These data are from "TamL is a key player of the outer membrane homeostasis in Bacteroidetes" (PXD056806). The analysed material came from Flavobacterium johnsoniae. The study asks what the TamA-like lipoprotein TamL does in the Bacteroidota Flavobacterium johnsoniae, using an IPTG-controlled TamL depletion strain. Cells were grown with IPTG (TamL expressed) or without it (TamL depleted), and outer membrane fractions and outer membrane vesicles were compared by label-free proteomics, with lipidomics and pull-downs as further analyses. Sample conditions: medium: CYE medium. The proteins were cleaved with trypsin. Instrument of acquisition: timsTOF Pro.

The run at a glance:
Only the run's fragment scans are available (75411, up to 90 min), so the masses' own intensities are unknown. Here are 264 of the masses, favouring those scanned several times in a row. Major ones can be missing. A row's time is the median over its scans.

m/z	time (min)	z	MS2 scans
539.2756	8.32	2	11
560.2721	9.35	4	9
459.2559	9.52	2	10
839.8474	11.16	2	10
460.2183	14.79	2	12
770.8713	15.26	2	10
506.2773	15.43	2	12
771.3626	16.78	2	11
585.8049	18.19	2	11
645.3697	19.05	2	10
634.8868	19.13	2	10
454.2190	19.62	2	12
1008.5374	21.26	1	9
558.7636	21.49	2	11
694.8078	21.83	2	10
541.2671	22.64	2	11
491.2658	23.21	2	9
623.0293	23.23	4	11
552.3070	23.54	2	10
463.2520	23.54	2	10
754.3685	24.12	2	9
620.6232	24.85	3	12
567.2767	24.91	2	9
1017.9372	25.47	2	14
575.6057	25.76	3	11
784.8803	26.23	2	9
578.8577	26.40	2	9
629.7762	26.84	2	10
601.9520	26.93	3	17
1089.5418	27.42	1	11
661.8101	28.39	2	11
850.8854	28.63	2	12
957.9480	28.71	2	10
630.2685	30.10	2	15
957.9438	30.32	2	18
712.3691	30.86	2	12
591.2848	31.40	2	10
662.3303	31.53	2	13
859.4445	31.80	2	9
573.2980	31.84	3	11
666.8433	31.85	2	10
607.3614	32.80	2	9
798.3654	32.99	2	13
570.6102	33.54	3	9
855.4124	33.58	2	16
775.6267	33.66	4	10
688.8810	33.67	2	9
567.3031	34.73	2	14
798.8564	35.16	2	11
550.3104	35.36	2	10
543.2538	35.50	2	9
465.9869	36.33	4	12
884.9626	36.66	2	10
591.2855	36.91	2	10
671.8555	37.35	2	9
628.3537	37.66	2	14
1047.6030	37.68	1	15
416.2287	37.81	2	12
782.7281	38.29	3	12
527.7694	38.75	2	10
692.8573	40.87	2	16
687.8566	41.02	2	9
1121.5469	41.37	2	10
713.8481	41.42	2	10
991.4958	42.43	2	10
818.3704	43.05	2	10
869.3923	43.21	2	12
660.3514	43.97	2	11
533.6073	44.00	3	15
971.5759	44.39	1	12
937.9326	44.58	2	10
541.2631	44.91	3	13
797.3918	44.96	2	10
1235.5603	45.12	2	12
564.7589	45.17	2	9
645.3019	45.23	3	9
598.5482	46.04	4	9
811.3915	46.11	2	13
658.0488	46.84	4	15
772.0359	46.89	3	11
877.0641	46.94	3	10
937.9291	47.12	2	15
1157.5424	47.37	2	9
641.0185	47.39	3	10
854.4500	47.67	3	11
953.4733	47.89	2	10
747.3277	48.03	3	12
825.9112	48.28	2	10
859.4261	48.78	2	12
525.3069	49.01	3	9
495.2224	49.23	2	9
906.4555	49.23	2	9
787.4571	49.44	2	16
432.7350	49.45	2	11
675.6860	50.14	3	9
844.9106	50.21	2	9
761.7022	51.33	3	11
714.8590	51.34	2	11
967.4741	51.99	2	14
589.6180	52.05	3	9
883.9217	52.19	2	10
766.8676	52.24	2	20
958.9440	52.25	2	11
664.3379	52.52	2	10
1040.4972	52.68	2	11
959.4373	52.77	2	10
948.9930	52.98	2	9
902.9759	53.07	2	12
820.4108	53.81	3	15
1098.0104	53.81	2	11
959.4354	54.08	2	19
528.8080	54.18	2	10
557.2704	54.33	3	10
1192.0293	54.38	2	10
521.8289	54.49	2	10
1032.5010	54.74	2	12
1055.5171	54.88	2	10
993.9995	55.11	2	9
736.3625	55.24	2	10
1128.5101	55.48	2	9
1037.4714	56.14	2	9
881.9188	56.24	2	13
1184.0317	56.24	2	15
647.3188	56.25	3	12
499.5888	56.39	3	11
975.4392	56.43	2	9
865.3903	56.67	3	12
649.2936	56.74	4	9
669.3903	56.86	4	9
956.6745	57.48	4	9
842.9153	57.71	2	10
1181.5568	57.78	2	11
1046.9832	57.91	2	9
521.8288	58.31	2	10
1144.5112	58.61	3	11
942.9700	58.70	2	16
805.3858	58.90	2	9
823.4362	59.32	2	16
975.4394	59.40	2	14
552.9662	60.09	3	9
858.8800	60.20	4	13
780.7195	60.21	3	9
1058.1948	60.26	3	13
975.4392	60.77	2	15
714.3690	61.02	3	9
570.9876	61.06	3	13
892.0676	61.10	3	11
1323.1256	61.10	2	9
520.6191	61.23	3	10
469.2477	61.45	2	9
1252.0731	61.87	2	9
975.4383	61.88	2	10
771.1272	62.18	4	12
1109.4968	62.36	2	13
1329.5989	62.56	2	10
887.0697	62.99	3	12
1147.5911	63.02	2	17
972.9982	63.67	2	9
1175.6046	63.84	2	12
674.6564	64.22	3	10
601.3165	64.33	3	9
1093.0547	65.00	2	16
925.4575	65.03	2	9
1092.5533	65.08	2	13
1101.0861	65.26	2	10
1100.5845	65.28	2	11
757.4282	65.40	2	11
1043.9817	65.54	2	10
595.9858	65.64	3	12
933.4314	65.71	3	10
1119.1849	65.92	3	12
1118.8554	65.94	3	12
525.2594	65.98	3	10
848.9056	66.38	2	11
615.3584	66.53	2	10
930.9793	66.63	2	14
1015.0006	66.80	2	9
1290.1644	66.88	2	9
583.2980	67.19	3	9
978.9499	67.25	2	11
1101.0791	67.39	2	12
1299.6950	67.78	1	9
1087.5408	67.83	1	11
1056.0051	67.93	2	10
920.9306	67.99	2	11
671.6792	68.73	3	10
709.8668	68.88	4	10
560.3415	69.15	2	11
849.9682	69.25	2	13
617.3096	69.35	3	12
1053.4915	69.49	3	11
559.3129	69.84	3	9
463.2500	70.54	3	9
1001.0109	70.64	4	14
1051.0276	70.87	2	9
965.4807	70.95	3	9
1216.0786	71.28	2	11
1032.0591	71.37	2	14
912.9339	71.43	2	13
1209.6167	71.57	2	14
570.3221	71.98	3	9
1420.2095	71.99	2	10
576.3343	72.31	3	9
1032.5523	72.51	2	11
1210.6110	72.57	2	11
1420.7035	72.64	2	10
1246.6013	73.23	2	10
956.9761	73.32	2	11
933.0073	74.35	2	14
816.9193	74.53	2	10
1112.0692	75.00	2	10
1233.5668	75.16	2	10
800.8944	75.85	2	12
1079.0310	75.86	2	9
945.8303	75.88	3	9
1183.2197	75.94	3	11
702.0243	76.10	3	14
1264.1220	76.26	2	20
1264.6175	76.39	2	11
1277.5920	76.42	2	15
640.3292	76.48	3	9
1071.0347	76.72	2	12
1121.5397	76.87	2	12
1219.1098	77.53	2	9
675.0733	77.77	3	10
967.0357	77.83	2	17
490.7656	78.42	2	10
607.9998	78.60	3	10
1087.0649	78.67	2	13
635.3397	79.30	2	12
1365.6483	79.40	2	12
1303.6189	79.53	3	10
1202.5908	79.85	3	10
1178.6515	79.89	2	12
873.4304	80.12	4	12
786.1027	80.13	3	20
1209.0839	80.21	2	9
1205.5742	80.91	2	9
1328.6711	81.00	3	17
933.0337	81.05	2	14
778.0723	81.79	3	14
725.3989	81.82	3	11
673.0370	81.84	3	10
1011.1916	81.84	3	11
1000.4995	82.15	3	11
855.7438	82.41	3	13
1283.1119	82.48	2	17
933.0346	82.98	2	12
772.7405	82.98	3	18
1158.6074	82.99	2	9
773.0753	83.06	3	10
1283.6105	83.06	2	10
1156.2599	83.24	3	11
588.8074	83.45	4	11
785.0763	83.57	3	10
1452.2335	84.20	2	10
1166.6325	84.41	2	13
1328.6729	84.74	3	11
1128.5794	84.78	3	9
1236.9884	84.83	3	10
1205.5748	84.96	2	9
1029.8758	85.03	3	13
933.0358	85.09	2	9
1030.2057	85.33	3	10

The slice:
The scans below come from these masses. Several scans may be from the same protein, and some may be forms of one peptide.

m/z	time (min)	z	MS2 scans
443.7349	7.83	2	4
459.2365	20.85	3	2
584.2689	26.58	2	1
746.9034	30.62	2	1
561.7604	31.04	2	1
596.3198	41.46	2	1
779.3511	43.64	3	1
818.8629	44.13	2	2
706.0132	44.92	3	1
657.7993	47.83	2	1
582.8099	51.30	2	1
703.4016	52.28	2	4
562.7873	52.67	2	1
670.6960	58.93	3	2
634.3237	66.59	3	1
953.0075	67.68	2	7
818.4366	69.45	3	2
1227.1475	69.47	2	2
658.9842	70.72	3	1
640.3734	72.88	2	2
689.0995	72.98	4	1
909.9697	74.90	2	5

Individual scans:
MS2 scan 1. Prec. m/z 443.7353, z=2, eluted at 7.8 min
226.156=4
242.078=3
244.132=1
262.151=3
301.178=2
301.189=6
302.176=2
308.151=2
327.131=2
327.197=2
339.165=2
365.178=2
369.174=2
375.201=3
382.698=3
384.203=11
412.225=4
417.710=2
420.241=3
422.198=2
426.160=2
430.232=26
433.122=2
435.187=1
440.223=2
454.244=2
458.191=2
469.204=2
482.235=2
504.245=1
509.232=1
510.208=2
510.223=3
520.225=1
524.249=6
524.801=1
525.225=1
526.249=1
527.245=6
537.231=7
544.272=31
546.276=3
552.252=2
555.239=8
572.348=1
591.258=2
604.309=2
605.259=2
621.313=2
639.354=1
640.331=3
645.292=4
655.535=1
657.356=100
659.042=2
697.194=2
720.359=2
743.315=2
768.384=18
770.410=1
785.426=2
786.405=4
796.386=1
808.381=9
Proposed peptide: TQINEGPK, 99%
Source protein: DUF3078 domain-containing protein (Fjoh_1522, A5FJS1)
What each peak is:
226.156=4 "y2-H2O+"
242.078=3 "?"
244.132=1 "?"
262.151=3 "?"
301.178=2 "?"
301.189=6 "y3+"
302.176=2 "?"
308.151=2 "?"
327.131=2 "?"
327.197=2 "?"
339.165=2 "?"
365.178=2 "?"
369.174=2 "?"
375.201=3 "?"
382.698=3 "?"
384.203=11 "y7-H2O++"
412.225=4 "y4-H2O+"
417.710=2 "?"
420.241=3 "?"
422.198=2 "?"
426.160=2 "?"
430.232=26 "y4+"
433.122=2 "?"
435.187=1 "?"
440.223=2 "b4-NH3+"
454.244=2 "?"
458.191=2 "?"
469.204=2 "?"
482.235=2 "?"
504.245=1 "?"
509.232=1 "?"
510.208=2 "?"
510.223=3 "?"
520.225=1 "?"
524.249=6 "?"
524.801=1 "?"
525.225=1 "?"
526.249=1 "?"
527.245=6 "y5-NH3+"
537.231=7 "?"
544.272=31 "y5+"
546.276=3 "?"
552.252=2 "?"
555.239=8 "?"
572.348=1 "?"
591.258=2 "?"
604.309=2 "?"
605.259=2 "?"
621.313=2 "?"
639.354=1 "y6-H2O+"
640.331=3 "y6-NH3+"
645.292=4 "?"
655.535=1 "?"
657.356=100 "y6+"
659.042=2 "?"
697.194=2 "?"
720.359=2 "?"
743.315=2 "?"
768.384=18 "y7-NH3+"
770.410=1 "?"
785.426=2 "y7+"
786.405=4 "?"
796.386=1 "?"
808.381=9 "?"

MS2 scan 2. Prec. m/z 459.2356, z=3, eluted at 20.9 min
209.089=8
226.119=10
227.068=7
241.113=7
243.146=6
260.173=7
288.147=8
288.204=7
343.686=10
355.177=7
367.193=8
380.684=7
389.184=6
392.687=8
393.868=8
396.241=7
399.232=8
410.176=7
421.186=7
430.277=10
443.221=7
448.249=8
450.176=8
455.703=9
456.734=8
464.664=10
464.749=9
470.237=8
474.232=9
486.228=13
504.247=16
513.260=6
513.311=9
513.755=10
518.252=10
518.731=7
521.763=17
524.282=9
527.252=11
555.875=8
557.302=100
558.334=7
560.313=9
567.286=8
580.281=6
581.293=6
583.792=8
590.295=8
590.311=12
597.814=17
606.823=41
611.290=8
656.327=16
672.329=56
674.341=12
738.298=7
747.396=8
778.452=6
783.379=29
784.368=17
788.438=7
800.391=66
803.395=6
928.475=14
Proposed peptide: YGLNKQDGT[-18.0106]ELR, 50%; alternatively YGLNKQDGTE[-18.0106]LR, 35%
These differ only in where the modification sits.
Source protein: DUF3078 domain-containing protein (Fjoh_1522, A5FJS1)
What each peak is for the first candidate:
209.089=8 "?"
226.119=10 "?"
227.068=7 "?"
241.113=7 "?"
243.146=6 "int. NK"
260.173=7 "?"
288.147=8 "?"
288.204=7 "y2+"
343.686=10 "b6-H2O++"
355.177=7 "?"
367.193=8 "?"
380.684=7 "?"
389.184=6 "?"
392.687=8 "?"
393.868=8 "?"
396.241=7 "?"
399.232=8 "y3-H2O+"
410.176=7 "?"
421.186=7 "?"
430.277=10 "?"
443.221=7 "?"
448.249=8 "?"
450.176=8 "?"
455.703=9 "?"
456.734=8 "?"
464.664=10 "?"
464.749=9 "y8++"
470.237=8 "?"
474.232=9 "?"
486.228=13 "int. NKQD"
504.247=16 "?"
513.260=6 "y9-NH3++"
513.311=9 "?"
513.755=10 "?"
518.252=10 "?"
518.731=7 "?"
521.763=17 "y9++"
524.282=9 "?"
527.252=11 "?"
555.875=8 "?"
557.302=100 "y5+"
558.334=7 "?"
560.313=9 "?"
567.286=8 "?"
580.281=6 "?"
581.293=6 "?"
583.792=8 "?"
590.295=8 "?"
590.311=12 "?"
597.814=17 "y11-H2O++"
606.823=41 "y11++"
611.290=8 "?"
656.327=16 "?"
672.329=56 "y6+"
674.341=12 "?"
738.298=7 "?"
747.396=8 "?"
778.452=6 "?"
783.379=29 "?"
784.368=17 "?"
788.438=7 "?"
800.391=66 "y7+"
803.395=6 "?"
928.475=14 "y8+"

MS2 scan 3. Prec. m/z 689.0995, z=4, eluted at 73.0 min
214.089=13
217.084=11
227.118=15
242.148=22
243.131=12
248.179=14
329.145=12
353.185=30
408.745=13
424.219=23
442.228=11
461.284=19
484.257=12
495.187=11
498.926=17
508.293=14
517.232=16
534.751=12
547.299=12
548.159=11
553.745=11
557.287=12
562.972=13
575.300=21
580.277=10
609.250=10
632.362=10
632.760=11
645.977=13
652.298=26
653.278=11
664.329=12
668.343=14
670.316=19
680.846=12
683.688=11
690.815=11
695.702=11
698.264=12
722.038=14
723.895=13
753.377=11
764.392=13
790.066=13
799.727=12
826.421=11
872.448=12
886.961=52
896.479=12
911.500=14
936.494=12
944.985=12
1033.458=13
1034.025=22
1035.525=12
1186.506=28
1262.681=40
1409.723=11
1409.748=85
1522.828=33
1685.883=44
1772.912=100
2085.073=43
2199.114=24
Proposed peptide: ELQANNPDVSYLFLSADKTADKWK, 90%
Source protein: Alkyl hydroperoxide reductase/ Thiol specific antioxidant/ Mal allergen (Fjoh_3503, A5FE43)
What each peak is:
214.089=13 "?"
217.084=11 "?"
227.118=15 "?"
242.148=22 "int. LQ"
243.131=12 "b2+"
248.179=14 "?"
329.145=12 "?"
353.185=30 "b3-H2O+"
408.745=13 "?"
424.219=23 "b4-H2O+"
442.228=11 "b4+"
461.284=19 "y3+"
484.257=12 "?"
495.187=11 "?"
498.926=17 "?"
508.293=14 "?"
517.232=16 "?"
534.751=12 "?"
547.299=12 "?"
548.159=11 "?"
553.745=11 "?"
557.287=12 "?"
562.972=13 "?"
575.300=21 "y10++"
580.277=10 "?"
609.250=10 "?"
632.362=10 "?"
632.760=11 "?"
645.977=13 "?"
652.298=26 "b6-H2O+"
653.278=11 "b6-NH3+"
664.329=12 "?"
668.343=14 "?"
670.316=19 "b6+"
680.846=12 "?"
683.688=11 "?"
690.815=11 "?"
695.702=11 "?"
698.264=12 "?"
722.038=14 "?"
723.895=13 "?"
753.377=11 "?"
764.392=13 "?"
790.066=13 "?"
799.727=12 "?"
826.421=11 "?"
872.448=12 "?"
886.961=52 "y15++"
896.479=12 "?"
911.500=14 "?"
936.494=12 "y16++"
944.985=12 "?"
1033.458=13 "?"
1034.025=22 "y18-NH3++"
1035.525=12 "?"
1186.506=28 "?"
1262.681=40 "y11+"
1409.723=11 "?"
1409.748=85 "y12+"
1522.828=33 "y13+"
1685.883=44 "y14+"
1772.912=100 "y15+"
2085.073=43 "?"
2199.114=24 "?"

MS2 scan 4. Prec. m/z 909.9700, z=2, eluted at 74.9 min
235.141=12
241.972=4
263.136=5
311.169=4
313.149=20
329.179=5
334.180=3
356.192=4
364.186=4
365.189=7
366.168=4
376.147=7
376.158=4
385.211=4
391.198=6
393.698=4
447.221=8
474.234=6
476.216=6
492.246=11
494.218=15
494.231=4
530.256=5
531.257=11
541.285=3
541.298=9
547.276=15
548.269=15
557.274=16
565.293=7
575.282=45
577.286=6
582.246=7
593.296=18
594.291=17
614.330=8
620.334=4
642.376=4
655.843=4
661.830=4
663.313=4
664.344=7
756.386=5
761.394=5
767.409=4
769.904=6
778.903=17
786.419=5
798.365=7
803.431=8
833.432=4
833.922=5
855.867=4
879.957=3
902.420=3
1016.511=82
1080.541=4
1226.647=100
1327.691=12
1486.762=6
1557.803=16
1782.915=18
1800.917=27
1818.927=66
Proposed peptide: YVAGTTPIPYDFYLAK, 99%
Source protein: Peptidase family M61 domain protein (Fjoh_2360, A5FHC7)
What each peak is:
235.141=12 "a2+"
241.972=4 "?"
263.136=5 "b2+"
311.169=4 "?"
313.149=20 "?"
329.179=5 "?"
334.180=3 "b3+"
356.192=4 "?"
364.186=4 "?"
365.189=7 "?"
366.168=4 "?"
376.147=7 "?"
376.158=4 "?"
385.211=4 "?"
391.198=6 "b4+"
393.698=4 "?"
447.221=8 "?"
474.234=6 "b5-H2O+"
476.216=6 "?"
492.246=11 "b5+"
494.218=15 "?"
494.231=4 "?"
530.256=5 "?"
531.257=11 "?"
541.285=3 "?"
541.298=9 "?"
547.276=15 "?"
548.269=15 "?"
557.274=16 "?"
565.293=7 "y9++"
575.282=45 "b6-H2O+"
577.286=6 "?"
582.246=7 "?"
593.296=18 "b6+"
594.291=17 "?"
614.330=8 "?"
620.334=4 "?"
642.376=4 "?"
655.843=4 "y11-NH3++"
661.830=4 "?"
663.313=4 "?"
664.344=7 "y11++"
756.386=5 "y6+"
761.394=5 "?"
767.409=4 "?"
769.904=6 "y14-H2O++"
778.903=17 "y14++"
786.419=5 "?"
798.365=7 "?"
803.431=8 "b8+"
833.432=4 "?"
833.922=5 "?"
855.867=4 "?"
879.957=3 "?"
902.420=3 "y7-NH3+"
1016.511=82 "y8+"
1080.541=4 "?"
1226.647=100 "y10+"
1327.691=12 "y11+"
1486.762=6 "?"
1557.803=16 "?"
1782.915=18 "?"
1800.917=27 "?"
1818.927=66 "p+"

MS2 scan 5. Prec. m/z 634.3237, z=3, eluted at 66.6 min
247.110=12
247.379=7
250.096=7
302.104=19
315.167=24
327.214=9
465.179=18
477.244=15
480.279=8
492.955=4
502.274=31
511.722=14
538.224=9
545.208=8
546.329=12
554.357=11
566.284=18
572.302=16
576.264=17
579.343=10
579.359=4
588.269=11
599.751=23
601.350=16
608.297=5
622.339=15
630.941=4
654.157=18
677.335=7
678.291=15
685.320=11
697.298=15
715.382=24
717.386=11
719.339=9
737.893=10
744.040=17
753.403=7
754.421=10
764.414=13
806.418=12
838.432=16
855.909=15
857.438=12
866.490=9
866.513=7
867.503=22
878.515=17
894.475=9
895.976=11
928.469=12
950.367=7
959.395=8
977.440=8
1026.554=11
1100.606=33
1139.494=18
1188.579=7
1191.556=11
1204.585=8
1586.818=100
Proposed peptide: NSIDDAGKYAISSVYGLK, 90%
Source protein: Beta-lactamase-related domain-containing protein (SAMN05444388_101763, A0A1M5H9N9)
What each peak is:
247.110=12 "?"
247.379=7 "?"
250.096=7 "?"
302.104=19 "?"
315.167=24 "b3+"
327.214=9 "?"
465.179=18 "?"
477.244=15 "?"
480.279=8 "y4+"
492.955=4 "?"
502.274=31 "?"
511.722=14 "?"
538.224=9 "?"
545.208=8 "b5+"
546.329=12 "?"
554.357=11 "?"
566.284=18 "?"
572.302=16 "?"
576.264=17 "?"
579.343=10 "y5+"
579.359=4 "?"
588.269=11 "?"
599.751=23 "?"
601.350=16 "?"
608.297=5 "?"
622.339=15 "?"
630.941=4 "?"
654.157=18 "?"
677.335=7 "?"
678.291=15 "?"
685.320=11 "?"
697.298=15 "?"
715.382=24 "?"
717.386=11 "?"
719.339=9 "?"
737.893=10 "?"
744.040=17 "?"
753.403=7 "y7+"
754.421=10 "?"
764.414=13 "?"
806.418=12 "?"
838.432=16 "?"
855.909=15 "?"
857.438=12 "?"
866.490=9 "y8+"
866.513=7 "?"
867.503=22 "?"
878.515=17 "?"
894.475=9 "?"
895.976=11 "?"
928.469=12 "?"
950.367=7 "?"
959.395=8 "?"
977.440=8 "?"
1026.554=11 "?"
1100.606=33 "y10+"
1139.494=18 "?"
1188.579=7 "?"
1191.556=11 "?"
1204.585=8 "?"
1586.818=100 "y15+"

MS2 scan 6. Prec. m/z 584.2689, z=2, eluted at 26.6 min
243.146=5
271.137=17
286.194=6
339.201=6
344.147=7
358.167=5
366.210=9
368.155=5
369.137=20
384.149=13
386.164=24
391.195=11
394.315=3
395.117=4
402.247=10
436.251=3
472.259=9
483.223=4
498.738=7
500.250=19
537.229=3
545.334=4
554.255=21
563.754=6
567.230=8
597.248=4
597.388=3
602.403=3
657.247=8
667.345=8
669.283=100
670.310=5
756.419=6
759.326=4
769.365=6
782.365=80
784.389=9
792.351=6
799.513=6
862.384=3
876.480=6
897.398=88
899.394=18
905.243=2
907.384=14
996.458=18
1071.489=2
Proposed peptide: GNVDIDYDTR, 99%
Source protein: DUF3078 domain-containing protein (Fjoh_1522, A5FJS1)
What each peak is:
243.146=5 "a3+"
271.137=17 "b3+"
286.194=6 "?"
339.201=6 "?"
344.147=7 "int. DID"
358.167=5 "?"
366.210=9 "?"
368.155=5 "b4-H2O+"
369.137=20 "b4-NH3+"
384.149=13 "?"
386.164=24 "b4+"
391.195=11 "y3+"
394.315=3 "?"
395.117=4 "?"
402.247=10 "?"
436.251=3 "?"
472.259=9 "?"
483.223=4 "?"
498.738=7 "y8++"
500.250=19 "?"
537.229=3 "y4-NH3+"
545.334=4 "?"
554.255=21 "y4+"
563.754=6 "?"
567.230=8 "?"
597.248=4 "b6-NH3+"
597.388=3 "?"
602.403=3 "?"
657.247=8 "?"
667.345=8 "?"
669.283=100 "y5+"
670.310=5 "?"
756.419=6 "?"
759.326=4 "b7-H2O+"
769.365=6 "?"
782.365=80 "y6+"
784.389=9 "?"
792.351=6 "?"
799.513=6 "?"
862.384=3 "?"
876.480=6 "?"
897.398=88 "y7+"
899.394=18 "?"
905.243=2 "?"
907.384=14 "?"
996.458=18 "y8+"
1071.489=2 "?"

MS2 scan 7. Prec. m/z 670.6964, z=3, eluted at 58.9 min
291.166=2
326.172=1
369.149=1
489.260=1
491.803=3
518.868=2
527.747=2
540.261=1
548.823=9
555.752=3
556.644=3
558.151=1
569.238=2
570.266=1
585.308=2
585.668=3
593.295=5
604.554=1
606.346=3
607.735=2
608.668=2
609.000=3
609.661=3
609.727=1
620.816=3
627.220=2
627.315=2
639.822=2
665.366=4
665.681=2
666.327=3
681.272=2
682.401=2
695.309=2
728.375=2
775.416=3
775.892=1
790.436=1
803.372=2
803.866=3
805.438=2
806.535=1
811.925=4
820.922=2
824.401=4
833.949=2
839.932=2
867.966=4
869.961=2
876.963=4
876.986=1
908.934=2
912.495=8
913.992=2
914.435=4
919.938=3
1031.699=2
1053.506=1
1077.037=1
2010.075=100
Proposed peptide: SVASGHFIDNRPLDLIQK, 90%
Source protein: Beta-lactamase-related domain-containing protein (SAMN05444388_101763, A0A1M5H9N9)
What each peak is:
291.166=2 "?"
326.172=1 "?"
369.149=1 "?"
489.260=1 "?"
491.803=3 "y8++"
518.868=2 "?"
527.747=2 "?"
540.261=1 "?"
548.823=9 "y9++"
555.752=3 "?"
556.644=3 "?"
558.151=1 "?"
569.238=2 "?"
570.266=1 "?"
585.308=2 "?"
585.668=3 "?"
593.295=5 "?"
604.554=1 "?"
606.346=3 "y10++"
607.735=2 "?"
608.668=2 "?"
609.000=3 "?"
609.661=3 "?"
609.727=1 "?"
620.816=3 "?"
627.220=2 "?"
627.315=2 "?"
639.822=2 "?"
665.366=4 "?"
665.681=2 "?"
666.327=3 "?"
681.272=2 "?"
682.401=2 "?"
695.309=2 "?"
728.375=2 "?"
775.416=3 "?"
775.892=1 "?"
790.436=1 "?"
803.372=2 "?"
803.866=3 "?"
805.438=2 "?"
806.535=1 "?"
811.925=4 "b15++"
820.922=2 "?"
824.401=4 "?"
833.949=2 "?"
839.932=2 "?"
867.966=4 "y15-H2O++"
869.961=2 "?"
876.963=4 "y15++"
876.986=1 "?"
908.934=2 "?"
912.495=8 "y16++"
913.992=2 "?"
914.435=4 "b9+"
919.938=3 "?"
1031.699=2 "?"
1053.506=1 "?"
1077.037=1 "?"
2010.075=100 "p+"

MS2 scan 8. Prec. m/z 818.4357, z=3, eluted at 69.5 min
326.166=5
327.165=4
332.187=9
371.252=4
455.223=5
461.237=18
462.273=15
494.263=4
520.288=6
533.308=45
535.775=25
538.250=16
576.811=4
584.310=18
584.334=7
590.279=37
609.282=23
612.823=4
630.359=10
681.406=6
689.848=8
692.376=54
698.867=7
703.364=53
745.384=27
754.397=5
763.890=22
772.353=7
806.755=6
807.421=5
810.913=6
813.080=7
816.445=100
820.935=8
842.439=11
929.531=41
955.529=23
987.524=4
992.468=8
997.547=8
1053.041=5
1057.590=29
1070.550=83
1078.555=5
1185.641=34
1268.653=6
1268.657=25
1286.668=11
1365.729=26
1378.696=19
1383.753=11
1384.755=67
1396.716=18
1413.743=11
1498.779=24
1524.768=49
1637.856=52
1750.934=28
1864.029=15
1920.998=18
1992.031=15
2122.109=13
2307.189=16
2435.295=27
Proposed peptide: KAVYAPDPLDPTQQILIEEGQK, 99%
Source protein: DUF3078 domain-containing protein (Fjoh_1522, A5FJS1)
What each peak is:
326.166=5 "?"
327.165=4 "int. PTQ"
332.187=9 "y3+"
371.252=4 "?"
455.223=5 "int. PTQQ"
461.237=18 "y4+"
462.273=15 "b4+"
494.263=4 "?"
520.288=6 "y9-H2O++"
533.308=45 "b5+"
535.775=25 "b10++"
538.250=16 "int. PDPLD"
576.811=4 "?"
584.310=18 "b11++"
584.334=7 "?"
590.279=37 "y5+"
609.282=23 "?"
612.823=4 "?"
630.359=10 "b6+"
681.406=6 "?"
689.848=8 "b13-H2O++"
692.376=54 "y12++"
698.867=7 "b13++"
703.364=53 "y6+"
745.384=27 "b7+"
754.397=5 "?"
763.890=22 "?"
772.353=7 "?"
806.755=6 "?"
807.421=5 "?"
810.913=6 "b15-NH3++"
813.080=7 "?"
816.445=100 "y7+"
820.935=8 "?"
842.439=11 "b8+"
929.531=41 "y8+"
955.529=23 "b9+"
987.524=4 "y18-H2O++"
992.468=8 "?"
997.547=8 "?"
1053.041=5 "b19-NH3++"
1057.590=29 "y9+"
1070.550=83 "b10+"
1078.555=5 "?"
1185.641=34 "y10+"
1268.653=6 "b12+"
1268.657=25 "?"
1286.668=11 "?"
1365.729=26 "y12-H2O+"
1378.696=19 "b13-H2O+"
1383.753=11 "y12+"
1384.755=67 "?"
1396.716=18 "b13+"
1413.743=11 "?"
1498.779=24 "y13+"
1524.768=49 "b14+"
1637.856=52 "b15+"
1750.934=28 "b16+"
1864.029=15 "b17+"
1920.998=18 "y17+"
1992.031=15 "y18+"
2122.109=13 "b19+"
2307.189=16 "b21+"
2435.295=27 "?"

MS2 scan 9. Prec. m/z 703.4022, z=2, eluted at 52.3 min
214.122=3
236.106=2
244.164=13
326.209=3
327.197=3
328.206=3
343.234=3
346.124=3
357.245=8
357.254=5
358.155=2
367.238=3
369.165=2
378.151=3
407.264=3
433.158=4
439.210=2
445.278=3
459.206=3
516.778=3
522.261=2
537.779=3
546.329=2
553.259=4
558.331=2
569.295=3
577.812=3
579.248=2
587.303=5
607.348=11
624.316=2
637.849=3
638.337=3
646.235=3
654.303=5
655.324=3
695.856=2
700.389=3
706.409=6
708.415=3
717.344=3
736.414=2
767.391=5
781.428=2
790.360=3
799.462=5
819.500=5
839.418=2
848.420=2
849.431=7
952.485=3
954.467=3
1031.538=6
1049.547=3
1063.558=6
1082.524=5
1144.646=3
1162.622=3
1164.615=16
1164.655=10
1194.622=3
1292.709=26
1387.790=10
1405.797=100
Proposed peptide: IKTDEIVYSIPK, 99%
Source protein: Peptidase family M61 domain protein (Fjoh_2360, A5FHC7)
What each peak is:
214.122=3 "?"
236.106=2 "?"
244.164=13 "y2+"
326.209=3 "b3-NH3+"
327.197=3 "?"
328.206=3 "?"
343.234=3 "b3+"
346.124=3 "int. TDE"
357.245=8 "?"
357.254=5 "y3+"
358.155=2 "?"
367.238=3 "?"
369.165=2 "?"
378.151=3 "?"
407.264=3 "?"
433.158=4 "?"
439.210=2 "?"
445.278=3 "?"
459.206=3 "int. TDEI"
516.778=3 "?"
522.261=2 "?"
537.779=3 "?"
546.329=2 "?"
553.259=4 "?"
558.331=2 "?"
569.295=3 "b5-H2O+"
577.812=3 "?"
579.248=2 "?"
587.303=5 "b5+"
607.348=11 "y5+"
624.316=2 "?"
637.849=3 "y11-H2O++"
638.337=3 "y11-NH3++"
646.235=3 "?"
654.303=5 "?"
655.324=3 "?"
695.856=2 "?"
700.389=3 "b6+"
706.409=6 "y6+"
708.415=3 "?"
717.344=3 "?"
736.414=2 "?"
767.391=5 "?"
781.428=2 "?"
790.360=3 "?"
799.462=5 "b7+"
819.500=5 "y7+"
839.418=2 "?"
848.420=2 "?"
849.431=7 "?"
952.485=3 "?"
954.467=3 "?"
1031.538=6 "b9-H2O+"
1049.547=3 "b9+"
1063.558=6 "y9+"
1082.524=5 "?"
1144.646=3 "b10-H2O+"
1162.622=3 "b10+"
1164.615=16 "y10+"
1164.655=10 "?"
1194.622=3 "?"
1292.709=26 "y11+"
1387.790=10 "?"
1405.797=100 "p+"

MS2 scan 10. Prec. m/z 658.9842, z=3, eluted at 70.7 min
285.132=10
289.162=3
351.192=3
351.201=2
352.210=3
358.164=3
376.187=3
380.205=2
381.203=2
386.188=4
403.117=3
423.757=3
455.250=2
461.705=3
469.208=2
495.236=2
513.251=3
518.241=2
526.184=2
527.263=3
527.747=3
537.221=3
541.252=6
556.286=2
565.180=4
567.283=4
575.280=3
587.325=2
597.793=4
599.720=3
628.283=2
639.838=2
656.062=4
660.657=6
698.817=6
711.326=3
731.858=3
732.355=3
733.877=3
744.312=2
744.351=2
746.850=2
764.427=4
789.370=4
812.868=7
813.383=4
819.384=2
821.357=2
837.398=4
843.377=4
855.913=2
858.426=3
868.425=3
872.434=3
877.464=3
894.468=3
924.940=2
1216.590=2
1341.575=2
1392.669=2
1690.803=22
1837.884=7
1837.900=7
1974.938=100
Proposed peptide: HFLDAVC[+57.0215]THISDIDFGK, 98%
Source protein: Probable ATP-binding protein YbiT (SAMN05444388_10220, A0A1M6XU67)
What each peak is:
285.132=10 "b2+"
289.162=3 "?"
351.192=3 "?"
351.201=2 "y3+"
352.210=3 "?"
358.164=3 "?"
376.187=3 "int. FLD"
380.205=2 "b3-H2O+"
381.203=2 "?"
386.188=4 "?"
403.117=3 "?"
423.757=3 "?"
455.250=2 "?"
461.705=3 "?"
469.208=2 "?"
495.236=2 "b4-H2O+"
513.251=3 "b4+"
518.241=2 "?"
526.184=2 "?"
527.263=3 "?"
527.747=3 "?"
537.221=3 "?"
541.252=6 "b9++"
556.286=2 "?"
565.180=4 "?"
567.283=4 "?"
575.280=3 "?"
587.325=2 "?"
597.793=4 "b10++"
599.720=3 "?"
628.283=2 "?"
639.838=2 "?"
656.062=4 "?"
660.657=6 "?"
698.817=6 "b12++"
711.326=3 "?"
731.858=3 "y13++"
732.355=3 "y13++ isotope"
733.877=3 "?"
744.312=2 "?"
744.351=2 "?"
746.850=2 "?"
764.427=4 "?"
789.370=4 "y14++"
812.868=7 "b14++"
813.383=4 "?"
819.384=2 "?"
821.357=2 "?"
837.398=4 "y15-NH3++"
843.377=4 "b7+"
855.913=2 "?"
858.426=3 "?"
868.425=3 "?"
872.434=3 "?"
877.464=3 "?"
894.468=3 "y8+"
924.940=2 "?"
1216.590=2 "?"
1341.575=2 "?"
1392.669=2 "?"
1690.803=22 "y15+"
1837.884=7 "y16+"
1837.900=7 "?"
1974.938=100 "p+"

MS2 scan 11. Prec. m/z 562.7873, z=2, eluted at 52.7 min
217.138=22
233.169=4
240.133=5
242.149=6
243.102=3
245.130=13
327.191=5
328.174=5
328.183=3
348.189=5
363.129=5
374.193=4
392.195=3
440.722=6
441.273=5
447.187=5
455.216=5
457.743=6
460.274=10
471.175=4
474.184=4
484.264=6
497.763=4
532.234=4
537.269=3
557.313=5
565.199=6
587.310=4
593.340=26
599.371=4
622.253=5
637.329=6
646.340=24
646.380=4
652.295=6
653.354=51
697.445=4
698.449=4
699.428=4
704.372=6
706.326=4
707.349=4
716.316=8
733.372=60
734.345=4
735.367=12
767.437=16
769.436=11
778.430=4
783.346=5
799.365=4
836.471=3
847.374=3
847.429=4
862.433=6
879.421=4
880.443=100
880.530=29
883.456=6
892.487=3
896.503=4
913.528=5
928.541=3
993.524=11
Proposed peptide: MIFSGEEALK, 99%
Source protein: Probable ATP-binding protein YbiT (SAMN05444388_10220, A0A1M6XU67)
What each peak is:
217.138=22 "a2+"
233.169=4 "?"
240.133=5 "?"
242.149=6 "?"
243.102=3 "?"
245.130=13 "b2+"
327.191=5 "?"
328.174=5 "?"
328.183=3 "?"
348.189=5 "int. IFS"
363.129=5 "?"
374.193=4 "b3-H2O+"
392.195=3 "b3+"
440.722=6 "y8++"
441.273=5 "?"
447.187=5 "?"
455.216=5 "?"
457.743=6 "?"
460.274=10 "y4+"
471.175=4 "?"
474.184=4 "?"
484.264=6 "?"
497.763=4 "?"
532.234=4 "?"
537.269=3 "?"
557.313=5 "?"
565.199=6 "?"
587.310=4 "?"
593.340=26 "?"
599.371=4 "?"
622.253=5 "?"
637.329=6 "?"
646.340=24 "y6+"
646.380=4 "?"
652.295=6 "?"
653.354=51 "?"
697.445=4 "?"
698.449=4 "?"
699.428=4 "?"
704.372=6 "?"
706.326=4 "?"
707.349=4 "?"
716.316=8 "?"
733.372=60 "y7+"
734.345=4 "?"
735.367=12 "?"
767.437=16 "?"
769.436=11 "?"
778.430=4 "?"
783.346=5 "?"
799.365=4 "?"
836.471=3 "?"
847.374=3 "b8-H2O+"
847.429=4 "?"
862.433=6 "y8-H2O+"
879.421=4 "?"
880.443=100 "y8+"
880.530=29 "?"
883.456=6 "?"
892.487=3 "?"
896.503=4 "?"
913.528=5 "?"
928.541=3 "?"
993.524=11 "y9+"

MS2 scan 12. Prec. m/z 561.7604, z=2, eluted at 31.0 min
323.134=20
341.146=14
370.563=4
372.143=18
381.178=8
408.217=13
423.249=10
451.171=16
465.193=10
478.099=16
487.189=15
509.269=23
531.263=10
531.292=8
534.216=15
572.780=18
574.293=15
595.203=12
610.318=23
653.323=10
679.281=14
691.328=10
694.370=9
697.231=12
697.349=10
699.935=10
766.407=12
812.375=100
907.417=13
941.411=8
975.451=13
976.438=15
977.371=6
Proposed peptide: FYDSTTFNK, 99%
Source protein: DUF5009 domain-containing protein (Fjoh_4975, A5F9Z5)
What each peak is:
323.134=20 "?"
341.146=14 "?"
370.563=4 "?"
372.143=18 "?"
381.178=8 "?"
408.217=13 "y3+"
423.249=10 "?"
451.171=16 "?"
465.193=10 "?"
478.099=16 "?"
487.189=15 "?"
509.269=23 "y4+"
531.263=10 "?"
531.292=8 "?"
534.216=15 "?"
572.780=18 "?"
574.293=15 "?"
595.203=12 "?"
610.318=23 "y5+"
653.323=10 "?"
679.281=14 "?"
691.328=10 "?"
694.370=9 "?"
697.231=12 "?"
697.349=10 "y6+"
699.935=10 "?"
766.407=12 "?"
812.375=100 "y7+"
907.417=13 "?"
941.411=8 "?"
975.451=13 "?"
976.438=15 "?"
977.371=6 "?"

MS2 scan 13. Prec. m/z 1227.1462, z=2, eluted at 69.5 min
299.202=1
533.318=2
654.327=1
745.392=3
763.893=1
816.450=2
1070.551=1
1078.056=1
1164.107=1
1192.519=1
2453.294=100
The same neutral mass as scan 8, in a different charge state and at about the same time. The peaks in common include that scan's b5+, b7+, b10+ and y7+.
Proposed peptide: KAVYAPDPLDPTQQILIEEGQK, 60%; alternatively anything else, 40%
Source protein: DUF3078 domain-containing protein (Fjoh_1522, A5FJS1), if the peptide is right
What each peak is:
299.202=1 "b3+"
533.318=2 "b5+"
654.327=1 "?"
745.392=3 "b7+"
763.893=1 "?"
816.450=2 "y7+"
1070.551=1 "b10+"
1078.056=1 "y19++"
1164.107=1 "?"
1192.519=1 "?"
2453.294=100 "p+"

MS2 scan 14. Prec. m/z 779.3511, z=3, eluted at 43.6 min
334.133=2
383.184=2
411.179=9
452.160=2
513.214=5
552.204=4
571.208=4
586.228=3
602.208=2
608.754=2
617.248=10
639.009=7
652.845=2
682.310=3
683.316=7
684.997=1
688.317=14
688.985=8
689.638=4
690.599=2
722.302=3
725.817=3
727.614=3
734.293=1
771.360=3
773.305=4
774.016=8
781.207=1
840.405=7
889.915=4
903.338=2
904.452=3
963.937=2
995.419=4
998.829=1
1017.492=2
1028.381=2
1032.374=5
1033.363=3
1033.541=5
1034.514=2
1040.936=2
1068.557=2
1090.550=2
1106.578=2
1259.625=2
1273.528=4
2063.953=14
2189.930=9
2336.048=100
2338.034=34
Proposed peptide: C[+57.0215]LHC[+57.0215]SNMESLATNAERDSIK, 90%
Source protein: Ribonuclease R (rnr, A0A1M5HMR3)
What each peak is:
334.133=2 "?"
383.184=2 "a3+"
411.179=9 "b3+"
452.160=2 "b7++"
513.214=5 "?"
552.204=4 "?"
571.208=4 "b4+"
586.228=3 "?"
602.208=2 "?"
608.754=2 "?"
617.248=10 "?"
639.009=7 "?"
652.845=2 "y12++"
682.310=3 "?"
683.316=7 "?"
684.997=1 "?"
688.317=14 "y18+++"
688.985=8 "?"
689.638=4 "?"
690.599=2 "?"
722.302=3 "?"
725.817=3 "?"
727.614=3 "?"
734.293=1 "?"
771.360=3 "?"
773.305=4 "?"
774.016=8 "?"
781.207=1 "?"
840.405=7 "?"
889.915=4 "?"
903.338=2 "b7+"
904.452=3 "?"
963.937=2 "?"
995.419=4 "b17++"
998.829=1 "?"
1017.492=2 "?"
1028.381=2 "?"
1032.374=5 "b8+"
1033.363=3 "?"
1033.541=5 "y9+"
1034.514=2 "?"
1040.936=2 "?"
1068.557=2 "?"
1090.550=2 "?"
1106.578=2 "?"
1259.625=2 "?"
1273.528=4 "?"
2063.953=14 "?"
2189.930=9 "b19+"
2336.048=100 "p+"
2338.034=34 "?"

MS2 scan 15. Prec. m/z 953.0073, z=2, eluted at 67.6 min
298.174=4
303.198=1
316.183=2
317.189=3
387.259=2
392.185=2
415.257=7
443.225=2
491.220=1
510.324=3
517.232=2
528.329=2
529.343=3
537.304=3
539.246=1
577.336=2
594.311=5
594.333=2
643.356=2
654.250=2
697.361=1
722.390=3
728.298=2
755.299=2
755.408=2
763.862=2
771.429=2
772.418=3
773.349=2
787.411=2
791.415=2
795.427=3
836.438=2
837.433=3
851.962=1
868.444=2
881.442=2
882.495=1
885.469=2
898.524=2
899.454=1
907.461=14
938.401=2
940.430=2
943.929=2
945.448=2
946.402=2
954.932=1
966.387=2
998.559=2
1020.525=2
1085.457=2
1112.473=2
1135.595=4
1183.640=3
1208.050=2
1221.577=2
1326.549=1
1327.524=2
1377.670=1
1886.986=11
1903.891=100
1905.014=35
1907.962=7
Proposed peptide: TTLVLDQNLANQGSFGVK, 99%
Source protein: DUF3078 domain-containing protein (Fjoh_1522, A5FJS1)
What each peak is:
298.174=4 "b3-H2O+"
303.198=1 "y3+"
316.183=2 "b3+"
317.189=3 "?"
387.259=2 "a4+"
392.185=2 "?"
415.257=7 "b4+"
443.225=2 "?"
491.220=1 "?"
510.324=3 "b5-H2O+"
517.232=2 "?"
528.329=2 "b5+"
529.343=3 "?"
537.304=3 "y5+"
539.246=1 "?"
577.336=2 "?"
594.311=5 "?"
594.333=2 "y6+"
643.356=2 "b6+"
654.250=2 "?"
697.361=1 "?"
722.390=3 "y7+"
728.298=2 "?"
755.299=2 "?"
755.408=2 "?"
763.862=2 "?"
771.429=2 "b7+"
772.418=3 "?"
773.349=2 "?"
787.411=2 "?"
791.415=2 "?"
795.427=3 "y15++"
836.438=2 "y8+"
837.433=3 "?"
851.962=1 "y16++"
868.444=2 "b8-NH3+"
881.442=2 "?"
882.495=1 "?"
885.469=2 "b8+"
898.524=2 "?"
899.454=1 "?"
907.461=14 "y9+"
938.401=2 "?"
940.430=2 "?"
943.929=2 "?"
945.448=2 "?"
946.402=2 "?"
954.932=1 "?"
966.387=2 "?"
998.559=2 "b9+"
1020.525=2 "?"
1085.457=2 "?"
1112.473=2 "?"
1135.595=4 "?"
1183.640=3 "b11+"
1208.050=2 "?"
1221.577=2 "?"
1326.549=1 "?"
1327.524=2 "?"
1377.670=1 "y13+"
1886.986=11 "?"
1903.891=100 "?"
1905.014=35 "p+"
1907.962=7 "?"

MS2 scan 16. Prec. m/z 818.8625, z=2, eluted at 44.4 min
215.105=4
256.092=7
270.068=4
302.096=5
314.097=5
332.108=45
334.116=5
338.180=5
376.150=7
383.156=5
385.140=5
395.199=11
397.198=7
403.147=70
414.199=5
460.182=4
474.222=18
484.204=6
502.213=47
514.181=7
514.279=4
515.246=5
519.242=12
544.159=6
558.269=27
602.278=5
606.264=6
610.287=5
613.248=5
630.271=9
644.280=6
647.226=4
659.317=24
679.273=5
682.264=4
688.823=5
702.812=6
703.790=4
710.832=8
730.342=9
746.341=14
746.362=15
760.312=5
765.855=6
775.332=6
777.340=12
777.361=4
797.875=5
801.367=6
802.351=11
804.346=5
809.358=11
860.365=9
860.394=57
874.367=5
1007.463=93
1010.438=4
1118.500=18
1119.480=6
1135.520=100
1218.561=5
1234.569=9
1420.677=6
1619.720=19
Proposed peptide: TDDAVQFNSTYGYR, 99%
Source protein: DUF3078 domain-containing protein (Fjoh_1522, A5FJS1)
What each peak is:
215.105=4 "?"
256.092=7 "?"
270.068=4 "?"
302.096=5 "int. DDA"
314.097=5 "b3-H2O+"
332.108=45 "b3+"
334.116=5 "?"
338.180=5 "y2+"
376.150=7 "?"
383.156=5 "?"
385.140=5 "b4-H2O+"
395.199=11 "y3+"
397.198=7 "?"
403.147=70 "b4+"
414.199=5 "int. DAVQ"
460.182=4 "?"
474.222=18 "a5+"
484.204=6 "b5-H2O+"
502.213=47 "b5+"
514.181=7 "?"
514.279=4 "?"
515.246=5 "?"
519.242=12 "?"
544.159=6 "?"
558.269=27 "y4+"
602.278=5 "a6+"
606.264=6 "?"
610.287=5 "?"
613.248=5 "b6-NH3+"
630.271=9 "b6+"
644.280=6 "?"
647.226=4 "?"
659.317=24 "y5+"
679.273=5 "?"
682.264=4 "?"
688.823=5 "?"
702.812=6 "?"
703.790=4 "?"
710.832=8 "y12++"
730.342=9 "?"
746.341=14 "y6+"
746.362=15 "?"
760.312=5 "b7-NH3+"
765.855=6 "?"
775.332=6 "?"
777.340=12 "b7+"
777.361=4 "?"
797.875=5 "?"
801.367=6 "?"
802.351=11 "?"
804.346=5 "?"
809.358=11 "?"
860.365=9 "?"
860.394=57 "y7+"
874.367=5 "b8-NH3+"
1007.463=93 "y8+"
1010.438=4 "?"
1118.500=18 "y9-NH3+"
1119.480=6 "?"
1135.520=100 "y9+"
1218.561=5 "?"
1234.569=9 "y10+"
1420.677=6 "y12+"
1619.720=19 "?"

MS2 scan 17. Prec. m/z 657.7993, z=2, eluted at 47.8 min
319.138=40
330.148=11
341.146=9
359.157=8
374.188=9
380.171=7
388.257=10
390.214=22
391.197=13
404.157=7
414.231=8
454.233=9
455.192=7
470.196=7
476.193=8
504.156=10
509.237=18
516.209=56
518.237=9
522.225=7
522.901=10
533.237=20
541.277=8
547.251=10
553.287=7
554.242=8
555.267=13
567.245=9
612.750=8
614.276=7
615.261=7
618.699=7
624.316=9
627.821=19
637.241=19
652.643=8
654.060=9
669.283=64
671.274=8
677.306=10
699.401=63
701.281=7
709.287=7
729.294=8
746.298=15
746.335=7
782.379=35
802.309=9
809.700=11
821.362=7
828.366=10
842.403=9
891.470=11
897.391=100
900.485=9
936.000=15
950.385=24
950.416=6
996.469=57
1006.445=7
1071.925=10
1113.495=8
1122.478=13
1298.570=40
Against scan 6, this peptide measures about 147.06 Da heavier. The peaks in common include scan 6's y3+, y5+, y6+, y7+ and y8+. Shifted by that mass: that scan's b4+ to 533.237 (b5+ here).
Proposed peptide: FGNVDIDYDTR, 99%
Source protein: DUF3078 domain-containing protein (Fjoh_1522, A5FJS1)
What each peak is:
319.138=40 "b3+"
330.148=11 "?"
341.146=9 "?"
359.157=8 "?"
374.188=9 "?"
380.171=7 "?"
388.257=10 "?"
390.214=22 "?"
391.197=13 "y3+"
404.157=7 "?"
414.231=8 "?"
454.233=9 "?"
455.192=7 "?"
470.196=7 "?"
476.193=8 "?"
504.156=10 "?"
509.237=18 "?"
516.209=56 "b5-NH3+"
518.237=9 "?"
522.225=7 "?"
522.901=10 "?"
533.237=20 "b5+"
541.277=8 "?"
547.251=10 "y9-NH3++"
553.287=7 "?"
554.242=8 "?"
555.267=13 "?"
567.245=9 "?"
612.750=8 "?"
614.276=7 "?"
615.261=7 "?"
618.699=7 "?"
624.316=9 "?"
627.821=19 "?"
637.241=19 "?"
652.643=8 "?"
654.060=9 "?"
669.283=64 "y5+"
671.274=8 "?"
677.306=10 "?"
699.401=63 "?"
701.281=7 "?"
709.287=7 "?"
729.294=8 "?"
746.298=15 "?"
746.335=7 "?"
782.379=35 "y6+"
802.309=9 "?"
809.700=11 "?"
821.362=7 "?"
828.366=10 "?"
842.403=9 "?"
891.470=11 "?"
897.391=100 "y7+"
900.485=9 "?"
936.000=15 "?"
950.385=24 "?"
950.416=6 "?"
996.469=57 "y8+"
1006.445=7 "?"
1071.925=10 "?"
1113.495=8 "?"
1122.478=13 "b10-H2O+"
1298.570=40 "?"
Probably co-isolated: FGGKDTDGDGIYDKDDAC[+57.0215]PDVAGLK/4 at m/z 658.05, with y4+ 388.257, b4+ 390.214, y7+ 699.401, b10+ 950.385

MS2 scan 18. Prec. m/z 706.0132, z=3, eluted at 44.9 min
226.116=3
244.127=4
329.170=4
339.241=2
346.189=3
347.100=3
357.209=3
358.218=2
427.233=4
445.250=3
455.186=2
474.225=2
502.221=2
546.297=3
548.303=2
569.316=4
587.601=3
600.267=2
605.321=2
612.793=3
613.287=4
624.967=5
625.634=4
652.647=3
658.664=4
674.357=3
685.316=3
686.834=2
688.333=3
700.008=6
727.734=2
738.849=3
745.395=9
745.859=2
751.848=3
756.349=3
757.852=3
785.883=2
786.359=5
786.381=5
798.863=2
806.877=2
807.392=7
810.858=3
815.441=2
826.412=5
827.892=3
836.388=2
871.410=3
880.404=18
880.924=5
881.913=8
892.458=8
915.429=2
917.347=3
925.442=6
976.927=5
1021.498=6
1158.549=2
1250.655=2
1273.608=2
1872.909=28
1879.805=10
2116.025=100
Proposed peptide: GSVIFTTHDHEFAQTVGNR, 99%
Source protein: Probable ATP-binding protein YbiT (SAMN05444388_10220, A0A1M6XU67)
What each peak is:
226.116=3 "b3-H2O+"
244.127=4 "b3+"
329.170=4 "y6-NH3++"
339.241=2 "?"
346.189=3 "y3+"
347.100=3 "?"
357.209=3 "b4+"
358.218=2 "?"
427.233=4 "?"
445.250=3 "y4+"
455.186=2 "int. TTHD"
474.225=2 "?"
502.221=2 "?"
546.297=3 "y5+"
548.303=2 "?"
569.316=4 "?"
587.601=3 "?"
600.267=2 "?"
605.321=2 "b6+"
612.793=3 "b11++"
613.287=4 "?"
624.967=5 "y16+++"
625.634=4 "?"
652.647=3 "?"
658.664=4 "?"
674.357=3 "y6+"
685.316=3 "?"
686.834=2 "?"
688.333=3 "?"
700.008=6 "p-H2O+++"
727.734=2 "?"
738.849=3 "?"
745.395=9 "y7+"
745.859=2 "?"
751.848=3 "?"
756.349=3 "y13++"
757.852=3 "?"
785.883=2 "b14++"
786.359=5 "?"
786.381=5 "?"
798.863=2 "?"
806.877=2 "y14++"
807.392=7 "?"
810.858=3 "?"
815.441=2 "?"
826.412=5 "?"
827.892=3 "b15-NH3++"
836.388=2 "b15++"
871.410=3 "y15-H2O++"
880.404=18 "y15++"
880.924=5 "?"
881.913=8 "?"
892.458=8 "y8+"
915.429=2 "?"
917.347=3 "?"
925.442=6 "?"
976.927=5 "?"
1021.498=6 "y9+"
1158.549=2 "y10+"
1250.655=2 "?"
1273.608=2 "y11+"
1872.909=28 "y16+"
1879.805=10 "?"
2116.025=100 "p+"

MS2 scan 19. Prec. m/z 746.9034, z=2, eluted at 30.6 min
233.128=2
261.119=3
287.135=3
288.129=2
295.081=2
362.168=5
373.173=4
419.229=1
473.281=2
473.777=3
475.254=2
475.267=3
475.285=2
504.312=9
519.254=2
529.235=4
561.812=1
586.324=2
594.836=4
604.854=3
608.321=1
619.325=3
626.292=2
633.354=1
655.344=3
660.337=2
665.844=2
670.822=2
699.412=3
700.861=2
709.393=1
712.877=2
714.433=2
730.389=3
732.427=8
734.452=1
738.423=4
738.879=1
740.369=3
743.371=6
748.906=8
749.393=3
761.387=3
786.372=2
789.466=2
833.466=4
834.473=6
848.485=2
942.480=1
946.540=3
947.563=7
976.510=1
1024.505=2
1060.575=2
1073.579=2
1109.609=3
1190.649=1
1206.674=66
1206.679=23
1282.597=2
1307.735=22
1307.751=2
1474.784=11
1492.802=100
Proposed peptide: GQTPYITIDKQTK, 99%
Source protein: Peptidase family M61 domain protein (Fjoh_2360, A5FHC7)
What each peak is:
233.128=2 "?"
261.119=3 "?"
287.135=3 "b3+"
288.129=2 "?"
295.081=2 "?"
362.168=5 "int. TPY"
373.173=4 "?"
419.229=1 "?"
473.281=2 "?"
473.777=3 "y8++"
475.254=2 "int. TPYI"
475.267=3 "?"
475.285=2 "?"
504.312=9 "y4+"
519.254=2 "?"
529.235=4 "b5-H2O+"
561.812=1 "?"
586.324=2 "?"
594.836=4 "y10-H2O++"
604.854=3 "?"
608.321=1 "?"
619.325=3 "?"
626.292=2 "?"
633.354=1 "?"
655.344=3 "?"
660.337=2 "b6+"
665.844=2 "?"
670.822=2 "?"
699.412=3 "?"
700.861=2 "?"
709.393=1 "y12-H2O++"
712.877=2 "?"
714.433=2 "?"
730.389=3 "?"
732.427=8 "y6+"
734.452=1 "?"
738.423=4 "?"
738.879=1 "?"
740.369=3 "?"
743.371=6 "b7-H2O+"
748.906=8 "?"
749.393=3 "?"
761.387=3 "b7+"
786.372=2 "?"
789.466=2 "?"
833.466=4 "y7+"
834.473=6 "?"
848.485=2 "?"
942.480=1 "?"
946.540=3 "y8+"
947.563=7 "?"
976.510=1 "?"
1024.505=2 "?"
1060.575=2 "?"
1073.579=2 "?"
1109.609=3 "y9+"
1190.649=1 "?"
1206.674=66 "y10+"
1206.679=23 "?"
1282.597=2 "?"
1307.735=22 "y11+"
1307.751=2 "?"
1474.784=11 "?"
1492.802=100 "p+"

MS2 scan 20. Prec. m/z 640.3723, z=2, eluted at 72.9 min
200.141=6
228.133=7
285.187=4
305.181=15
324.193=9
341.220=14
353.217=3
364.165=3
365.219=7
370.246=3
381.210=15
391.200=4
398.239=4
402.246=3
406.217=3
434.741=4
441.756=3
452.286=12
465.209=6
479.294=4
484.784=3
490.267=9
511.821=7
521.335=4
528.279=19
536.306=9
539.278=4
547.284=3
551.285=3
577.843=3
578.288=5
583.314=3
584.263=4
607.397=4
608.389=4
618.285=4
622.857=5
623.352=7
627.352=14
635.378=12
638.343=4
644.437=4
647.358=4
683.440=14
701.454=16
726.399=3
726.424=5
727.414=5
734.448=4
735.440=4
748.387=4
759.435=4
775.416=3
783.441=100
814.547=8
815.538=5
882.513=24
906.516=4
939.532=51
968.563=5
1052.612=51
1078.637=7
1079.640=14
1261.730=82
Proposed peptide: QVLGVGVVYAFK, 99%
Source protein: DUF3078 domain-containing protein (Fjoh_1522, A5FJS1)
What each peak is:
200.141=6 "a2+"
228.133=7 "b2+"
285.187=4 "?"
305.181=15 "?"
324.193=9 "b3-NH3+"
341.220=14 "b3+"
353.217=3 "?"
364.165=3 "?"
365.219=7 "y3+"
370.246=3 "a4+"
381.210=15 "b4-NH3+"
391.200=4 "?"
398.239=4 "b4+"
402.246=3 "?"
406.217=3 "?"
434.741=4 "?"
441.756=3 "y8++"
452.286=12 "?"
465.209=6 "?"
479.294=4 "b5-H2O+"
484.784=3 "?"
490.267=9 "?"
511.821=7 "?"
521.335=4 "?"
528.279=19 "y4+"
536.306=9 "?"
539.278=4 "?"
547.284=3 "?"
551.285=3 "?"
577.843=3 "?"
578.288=5 "?"
583.314=3 "?"
584.263=4 "?"
607.397=4 "?"
608.389=4 "?"
618.285=4 "?"
622.857=5 "?"
623.352=7 "?"
627.352=14 "y5+"
635.378=12 "b7-H2O+"
638.343=4 "?"
644.437=4 "?"
647.358=4 "?"
683.440=14 "?"
701.454=16 "?"
726.399=3 "?"
726.424=5 "y6+"
727.414=5 "?"
734.448=4 "b8-H2O+"
735.440=4 "b8-NH3+"
748.387=4 "?"
759.435=4 "?"
775.416=3 "?"
783.441=100 "y7+"
814.547=8 "?"
815.538=5 "?"
882.513=24 "y8+"
906.516=4 "?"
939.532=51 "y9+"
968.563=5 "b10-H2O+"
1052.612=51 "y10+"
1078.637=7 "?"
1079.640=14 "?"
1261.730=82 "?"

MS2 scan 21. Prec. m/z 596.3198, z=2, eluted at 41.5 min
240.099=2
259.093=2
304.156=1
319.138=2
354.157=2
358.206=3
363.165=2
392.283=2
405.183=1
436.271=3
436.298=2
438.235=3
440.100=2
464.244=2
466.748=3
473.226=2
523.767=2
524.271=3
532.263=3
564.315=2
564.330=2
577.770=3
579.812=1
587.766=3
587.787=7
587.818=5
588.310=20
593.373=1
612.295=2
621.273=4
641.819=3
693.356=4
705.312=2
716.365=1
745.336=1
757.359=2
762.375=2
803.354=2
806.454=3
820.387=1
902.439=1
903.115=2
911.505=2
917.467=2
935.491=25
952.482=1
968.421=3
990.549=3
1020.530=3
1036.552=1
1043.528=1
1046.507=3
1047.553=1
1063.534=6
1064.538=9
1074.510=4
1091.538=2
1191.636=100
Proposed peptide: KQELEEFIR, 99%
Source protein: Probable ATP-binding protein YbiT (SAMN05444388_10220, A0A1M6XU67)
What each peak is:
240.099=2 "?"
259.093=2 "?"
304.156=1 "?"
319.138=2 "?"
354.157=2 "?"
358.206=3 "a3+"
363.165=2 "?"
392.283=2 "?"
405.183=1 "?"
436.271=3 "?"
436.298=2 "?"
438.235=3 "?"
440.100=2 "?"
464.244=2 "?"
466.748=3 "?"
473.226=2 "?"
523.767=2 "y8-NH3++"
524.271=3 "y8-NH3++ isotope"
532.263=3 "?"
564.315=2 "y4+"
564.330=2 "?"
577.770=3 "?"
579.812=1 "?"
587.766=3 "?"
587.787=7 "?"
587.818=5 "p-NH3++"
588.310=20 "?"
593.373=1 "?"
612.295=2 "?"
621.273=4 "?"
641.819=3 "?"
693.356=4 "y5+"
705.312=2 "?"
716.365=1 "?"
745.336=1 "?"
757.359=2 "b6+"
762.375=2 "?"
803.354=2 "?"
806.454=3 "y6+"
820.387=1 "?"
902.439=1 "?"
903.115=2 "?"
911.505=2 "?"
917.467=2 "y7-H2O+"
935.491=25 "y7+"
952.482=1 "?"
968.421=3 "?"
990.549=3 "?"
1020.530=3 "?"
1036.552=1 "?"
1043.528=1 "?"
1046.507=3 "y8-NH3+"
1047.553=1 "?"
1063.534=6 "y8+"
1064.538=9 "?"
1074.510=4 "?"
1091.538=2 "?"
1191.636=100 "p+"

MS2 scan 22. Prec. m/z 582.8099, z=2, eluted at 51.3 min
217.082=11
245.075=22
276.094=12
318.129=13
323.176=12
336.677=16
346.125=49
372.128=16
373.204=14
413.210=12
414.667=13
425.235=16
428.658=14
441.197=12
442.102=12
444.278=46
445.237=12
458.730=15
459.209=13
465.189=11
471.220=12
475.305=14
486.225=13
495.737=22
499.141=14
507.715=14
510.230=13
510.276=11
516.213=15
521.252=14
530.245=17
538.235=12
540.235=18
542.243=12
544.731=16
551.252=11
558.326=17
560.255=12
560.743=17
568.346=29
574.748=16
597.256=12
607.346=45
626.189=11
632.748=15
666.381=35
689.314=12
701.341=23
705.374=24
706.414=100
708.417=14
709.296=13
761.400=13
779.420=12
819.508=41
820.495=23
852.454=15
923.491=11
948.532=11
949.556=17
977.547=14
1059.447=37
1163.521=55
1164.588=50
Against scan 9, this peptide measures about 241.18 Da lighter. The peaks in common include that scan's y5+ and y6+. Moved by the same mass: scan 9's b5+ to 346.125 (b3+ here), b6+ to 459.209 (b4+ here).
Proposed peptide: TDEIVYSIPK, 99%
Source protein: Peptidase family M61 domain protein (Fjoh_2360, A5FHC7)
What each peak is:
217.082=11 "b2+"
245.075=22 "?"
276.094=12 "?"
318.129=13 "a3+"
323.176=12 "?"
336.677=16 "?"
346.125=49 "b3+"
372.128=16 "?"
373.204=14 "?"
413.210=12 "?"
414.667=13 "?"
425.235=16 "?"
428.658=14 "?"
441.197=12 "b4-H2O+"
442.102=12 "?"
444.278=46 "y4+"
445.237=12 "?"
458.730=15 "?"
459.209=13 "b4+"
465.189=11 "?"
471.220=12 "?"
475.305=14 "?"
486.225=13 "?"
495.737=22 "?"
499.141=14 "?"
507.715=14 "?"
510.230=13 "?"
510.276=11 "?"
516.213=15 "?"
521.252=14 "?"
530.245=17 "?"
538.235=12 "?"
540.235=18 "?"
542.243=12 "?"
544.731=16 "?"
551.252=11 "?"
558.326=17 "?"
560.255=12 "?"
560.743=17 "?"
568.346=29 "?"
574.748=16 "?"
597.256=12 "?"
607.346=45 "y5+"
626.189=11 "?"
632.748=15 "?"
666.381=35 "?"
689.314=12 "?"
701.341=23 "?"
705.374=24 "?"
706.414=100 "y6+"
708.417=14 "?"
709.296=13 "?"
761.400=13 "?"
779.420=12 "?"
819.508=41 "?"
820.495=23 "?"
852.454=15 "?"
923.491=11 "?"
948.532=11 "y8+"
949.556=17 "?"
977.547=14 "?"
1059.447=37 "?"
1163.521=55 "?"
1164.588=50 "?"

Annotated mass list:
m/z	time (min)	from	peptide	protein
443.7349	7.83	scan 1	TQINEGPK	DUF3078 domain-containing protein (A5FJS1)
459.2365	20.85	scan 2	YGLNKQDGT[-18.0106]ELR (site uncertain)	DUF3078 domain-containing protein (A5FJS1)
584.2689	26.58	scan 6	GNVDIDYDTR	DUF3078 domain-containing protein (A5FJS1)
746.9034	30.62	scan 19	GQTPYITIDKQTK	Peptidase family M61 domain protein (A5FHC7)
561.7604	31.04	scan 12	FYDSTTFNK	DUF5009 domain-containing protein (A5F9Z5)
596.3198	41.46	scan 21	KQELEEFIR	Probable ATP-binding protein YbiT (A0A1M6XU67)
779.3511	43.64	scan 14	C[+57.0215]LHC[+57.0215]SNMESLATNAERDSIK	rnr
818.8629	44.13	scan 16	TDDAVQFNSTYGYR	DUF3078 domain-containing protein (A5FJS1)
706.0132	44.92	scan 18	GSVIFTTHDHEFAQTVGNR	Probable ATP-binding protein YbiT (A0A1M6XU67)
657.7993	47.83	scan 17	FGNVDIDYDTR	DUF3078 domain-containing protein (A5FJS1)
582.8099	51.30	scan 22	TDEIVYSIPK	Peptidase family M61 domain protein (A5FHC7)
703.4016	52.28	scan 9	IKTDEIVYSIPK	Peptidase family M61 domain protein (A5FHC7)
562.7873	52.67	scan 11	MIFSGEEALK	Probable ATP-binding protein YbiT (A0A1M6XU67)
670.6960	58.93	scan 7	SVASGHFIDNRPLDLIQK	Beta-lactamase-related domain-containing protein (A0A1M5H9N9)
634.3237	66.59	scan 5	NSIDDAGKYAISSVYGLK	Beta-lactamase-related domain-containing protein (A0A1M5H9N9)
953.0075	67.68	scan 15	TTLVLDQNLANQGSFGVK	DUF3078 domain-containing protein (A5FJS1)
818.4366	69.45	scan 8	KAVYAPDPLDPTQQILIEEGQK	DUF3078 domain-containing protein (A5FJS1)
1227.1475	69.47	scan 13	KAVYAPDPLDPTQQILIEEGQK (uncertain)	DUF3078 domain-containing protein (A5FJS1), if the peptide is right
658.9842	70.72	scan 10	HFLDAVC[+57.0215]THISDIDFGK	Probable ATP-binding protein YbiT (A0A1M6XU67)
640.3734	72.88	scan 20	QVLGVGVVYAFK	DUF3078 domain-containing protein (A5FJS1)
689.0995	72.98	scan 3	ELQANNPDVSYLFLSADKTADKWK	Alkyl hydroperoxide reductase/ Thiol specific antioxidant/ Mal allergen (A5FE43)
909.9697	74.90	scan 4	YVAGTTPIPYDFYLAK	Peptidase family M61 domain protein (A5FHC7)

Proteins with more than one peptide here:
- Scans 1, 2, 6, 8, 15, 16, 17 and 20: 8 peptides of DUF3078 domain-containing protein (Fjoh_1522, A5FJS1). These scans cover residues 93-104, 106-119, 186-225, 262-272, 310-317 and 322-333 of its 333 residues. Scan 13 may belong here too.
- Scans 4, 9, 19 and 22: 4 peptides of Peptidase family M61 domain protein (Fjoh_2360, A5FHC7). These scans cover residues 52-63, 474-489 and 507-519 of its 617 residues.
- Scans 5 and 7: 2 peptides of Beta-lactamase-related domain-containing protein (SAMN05444388_101763, A0A1M5H9N9). These scans cover residues 37-54 and 67-84 of its 449 residues.
- Scans 10, 11, 18 and 21: 4 peptides of Probable ATP-binding protein YbiT (SAMN05444388_10220, A0A1M6XU67). These scans cover residues 211-227, 260-268, 425-434 and 486-504 of its 539 residues.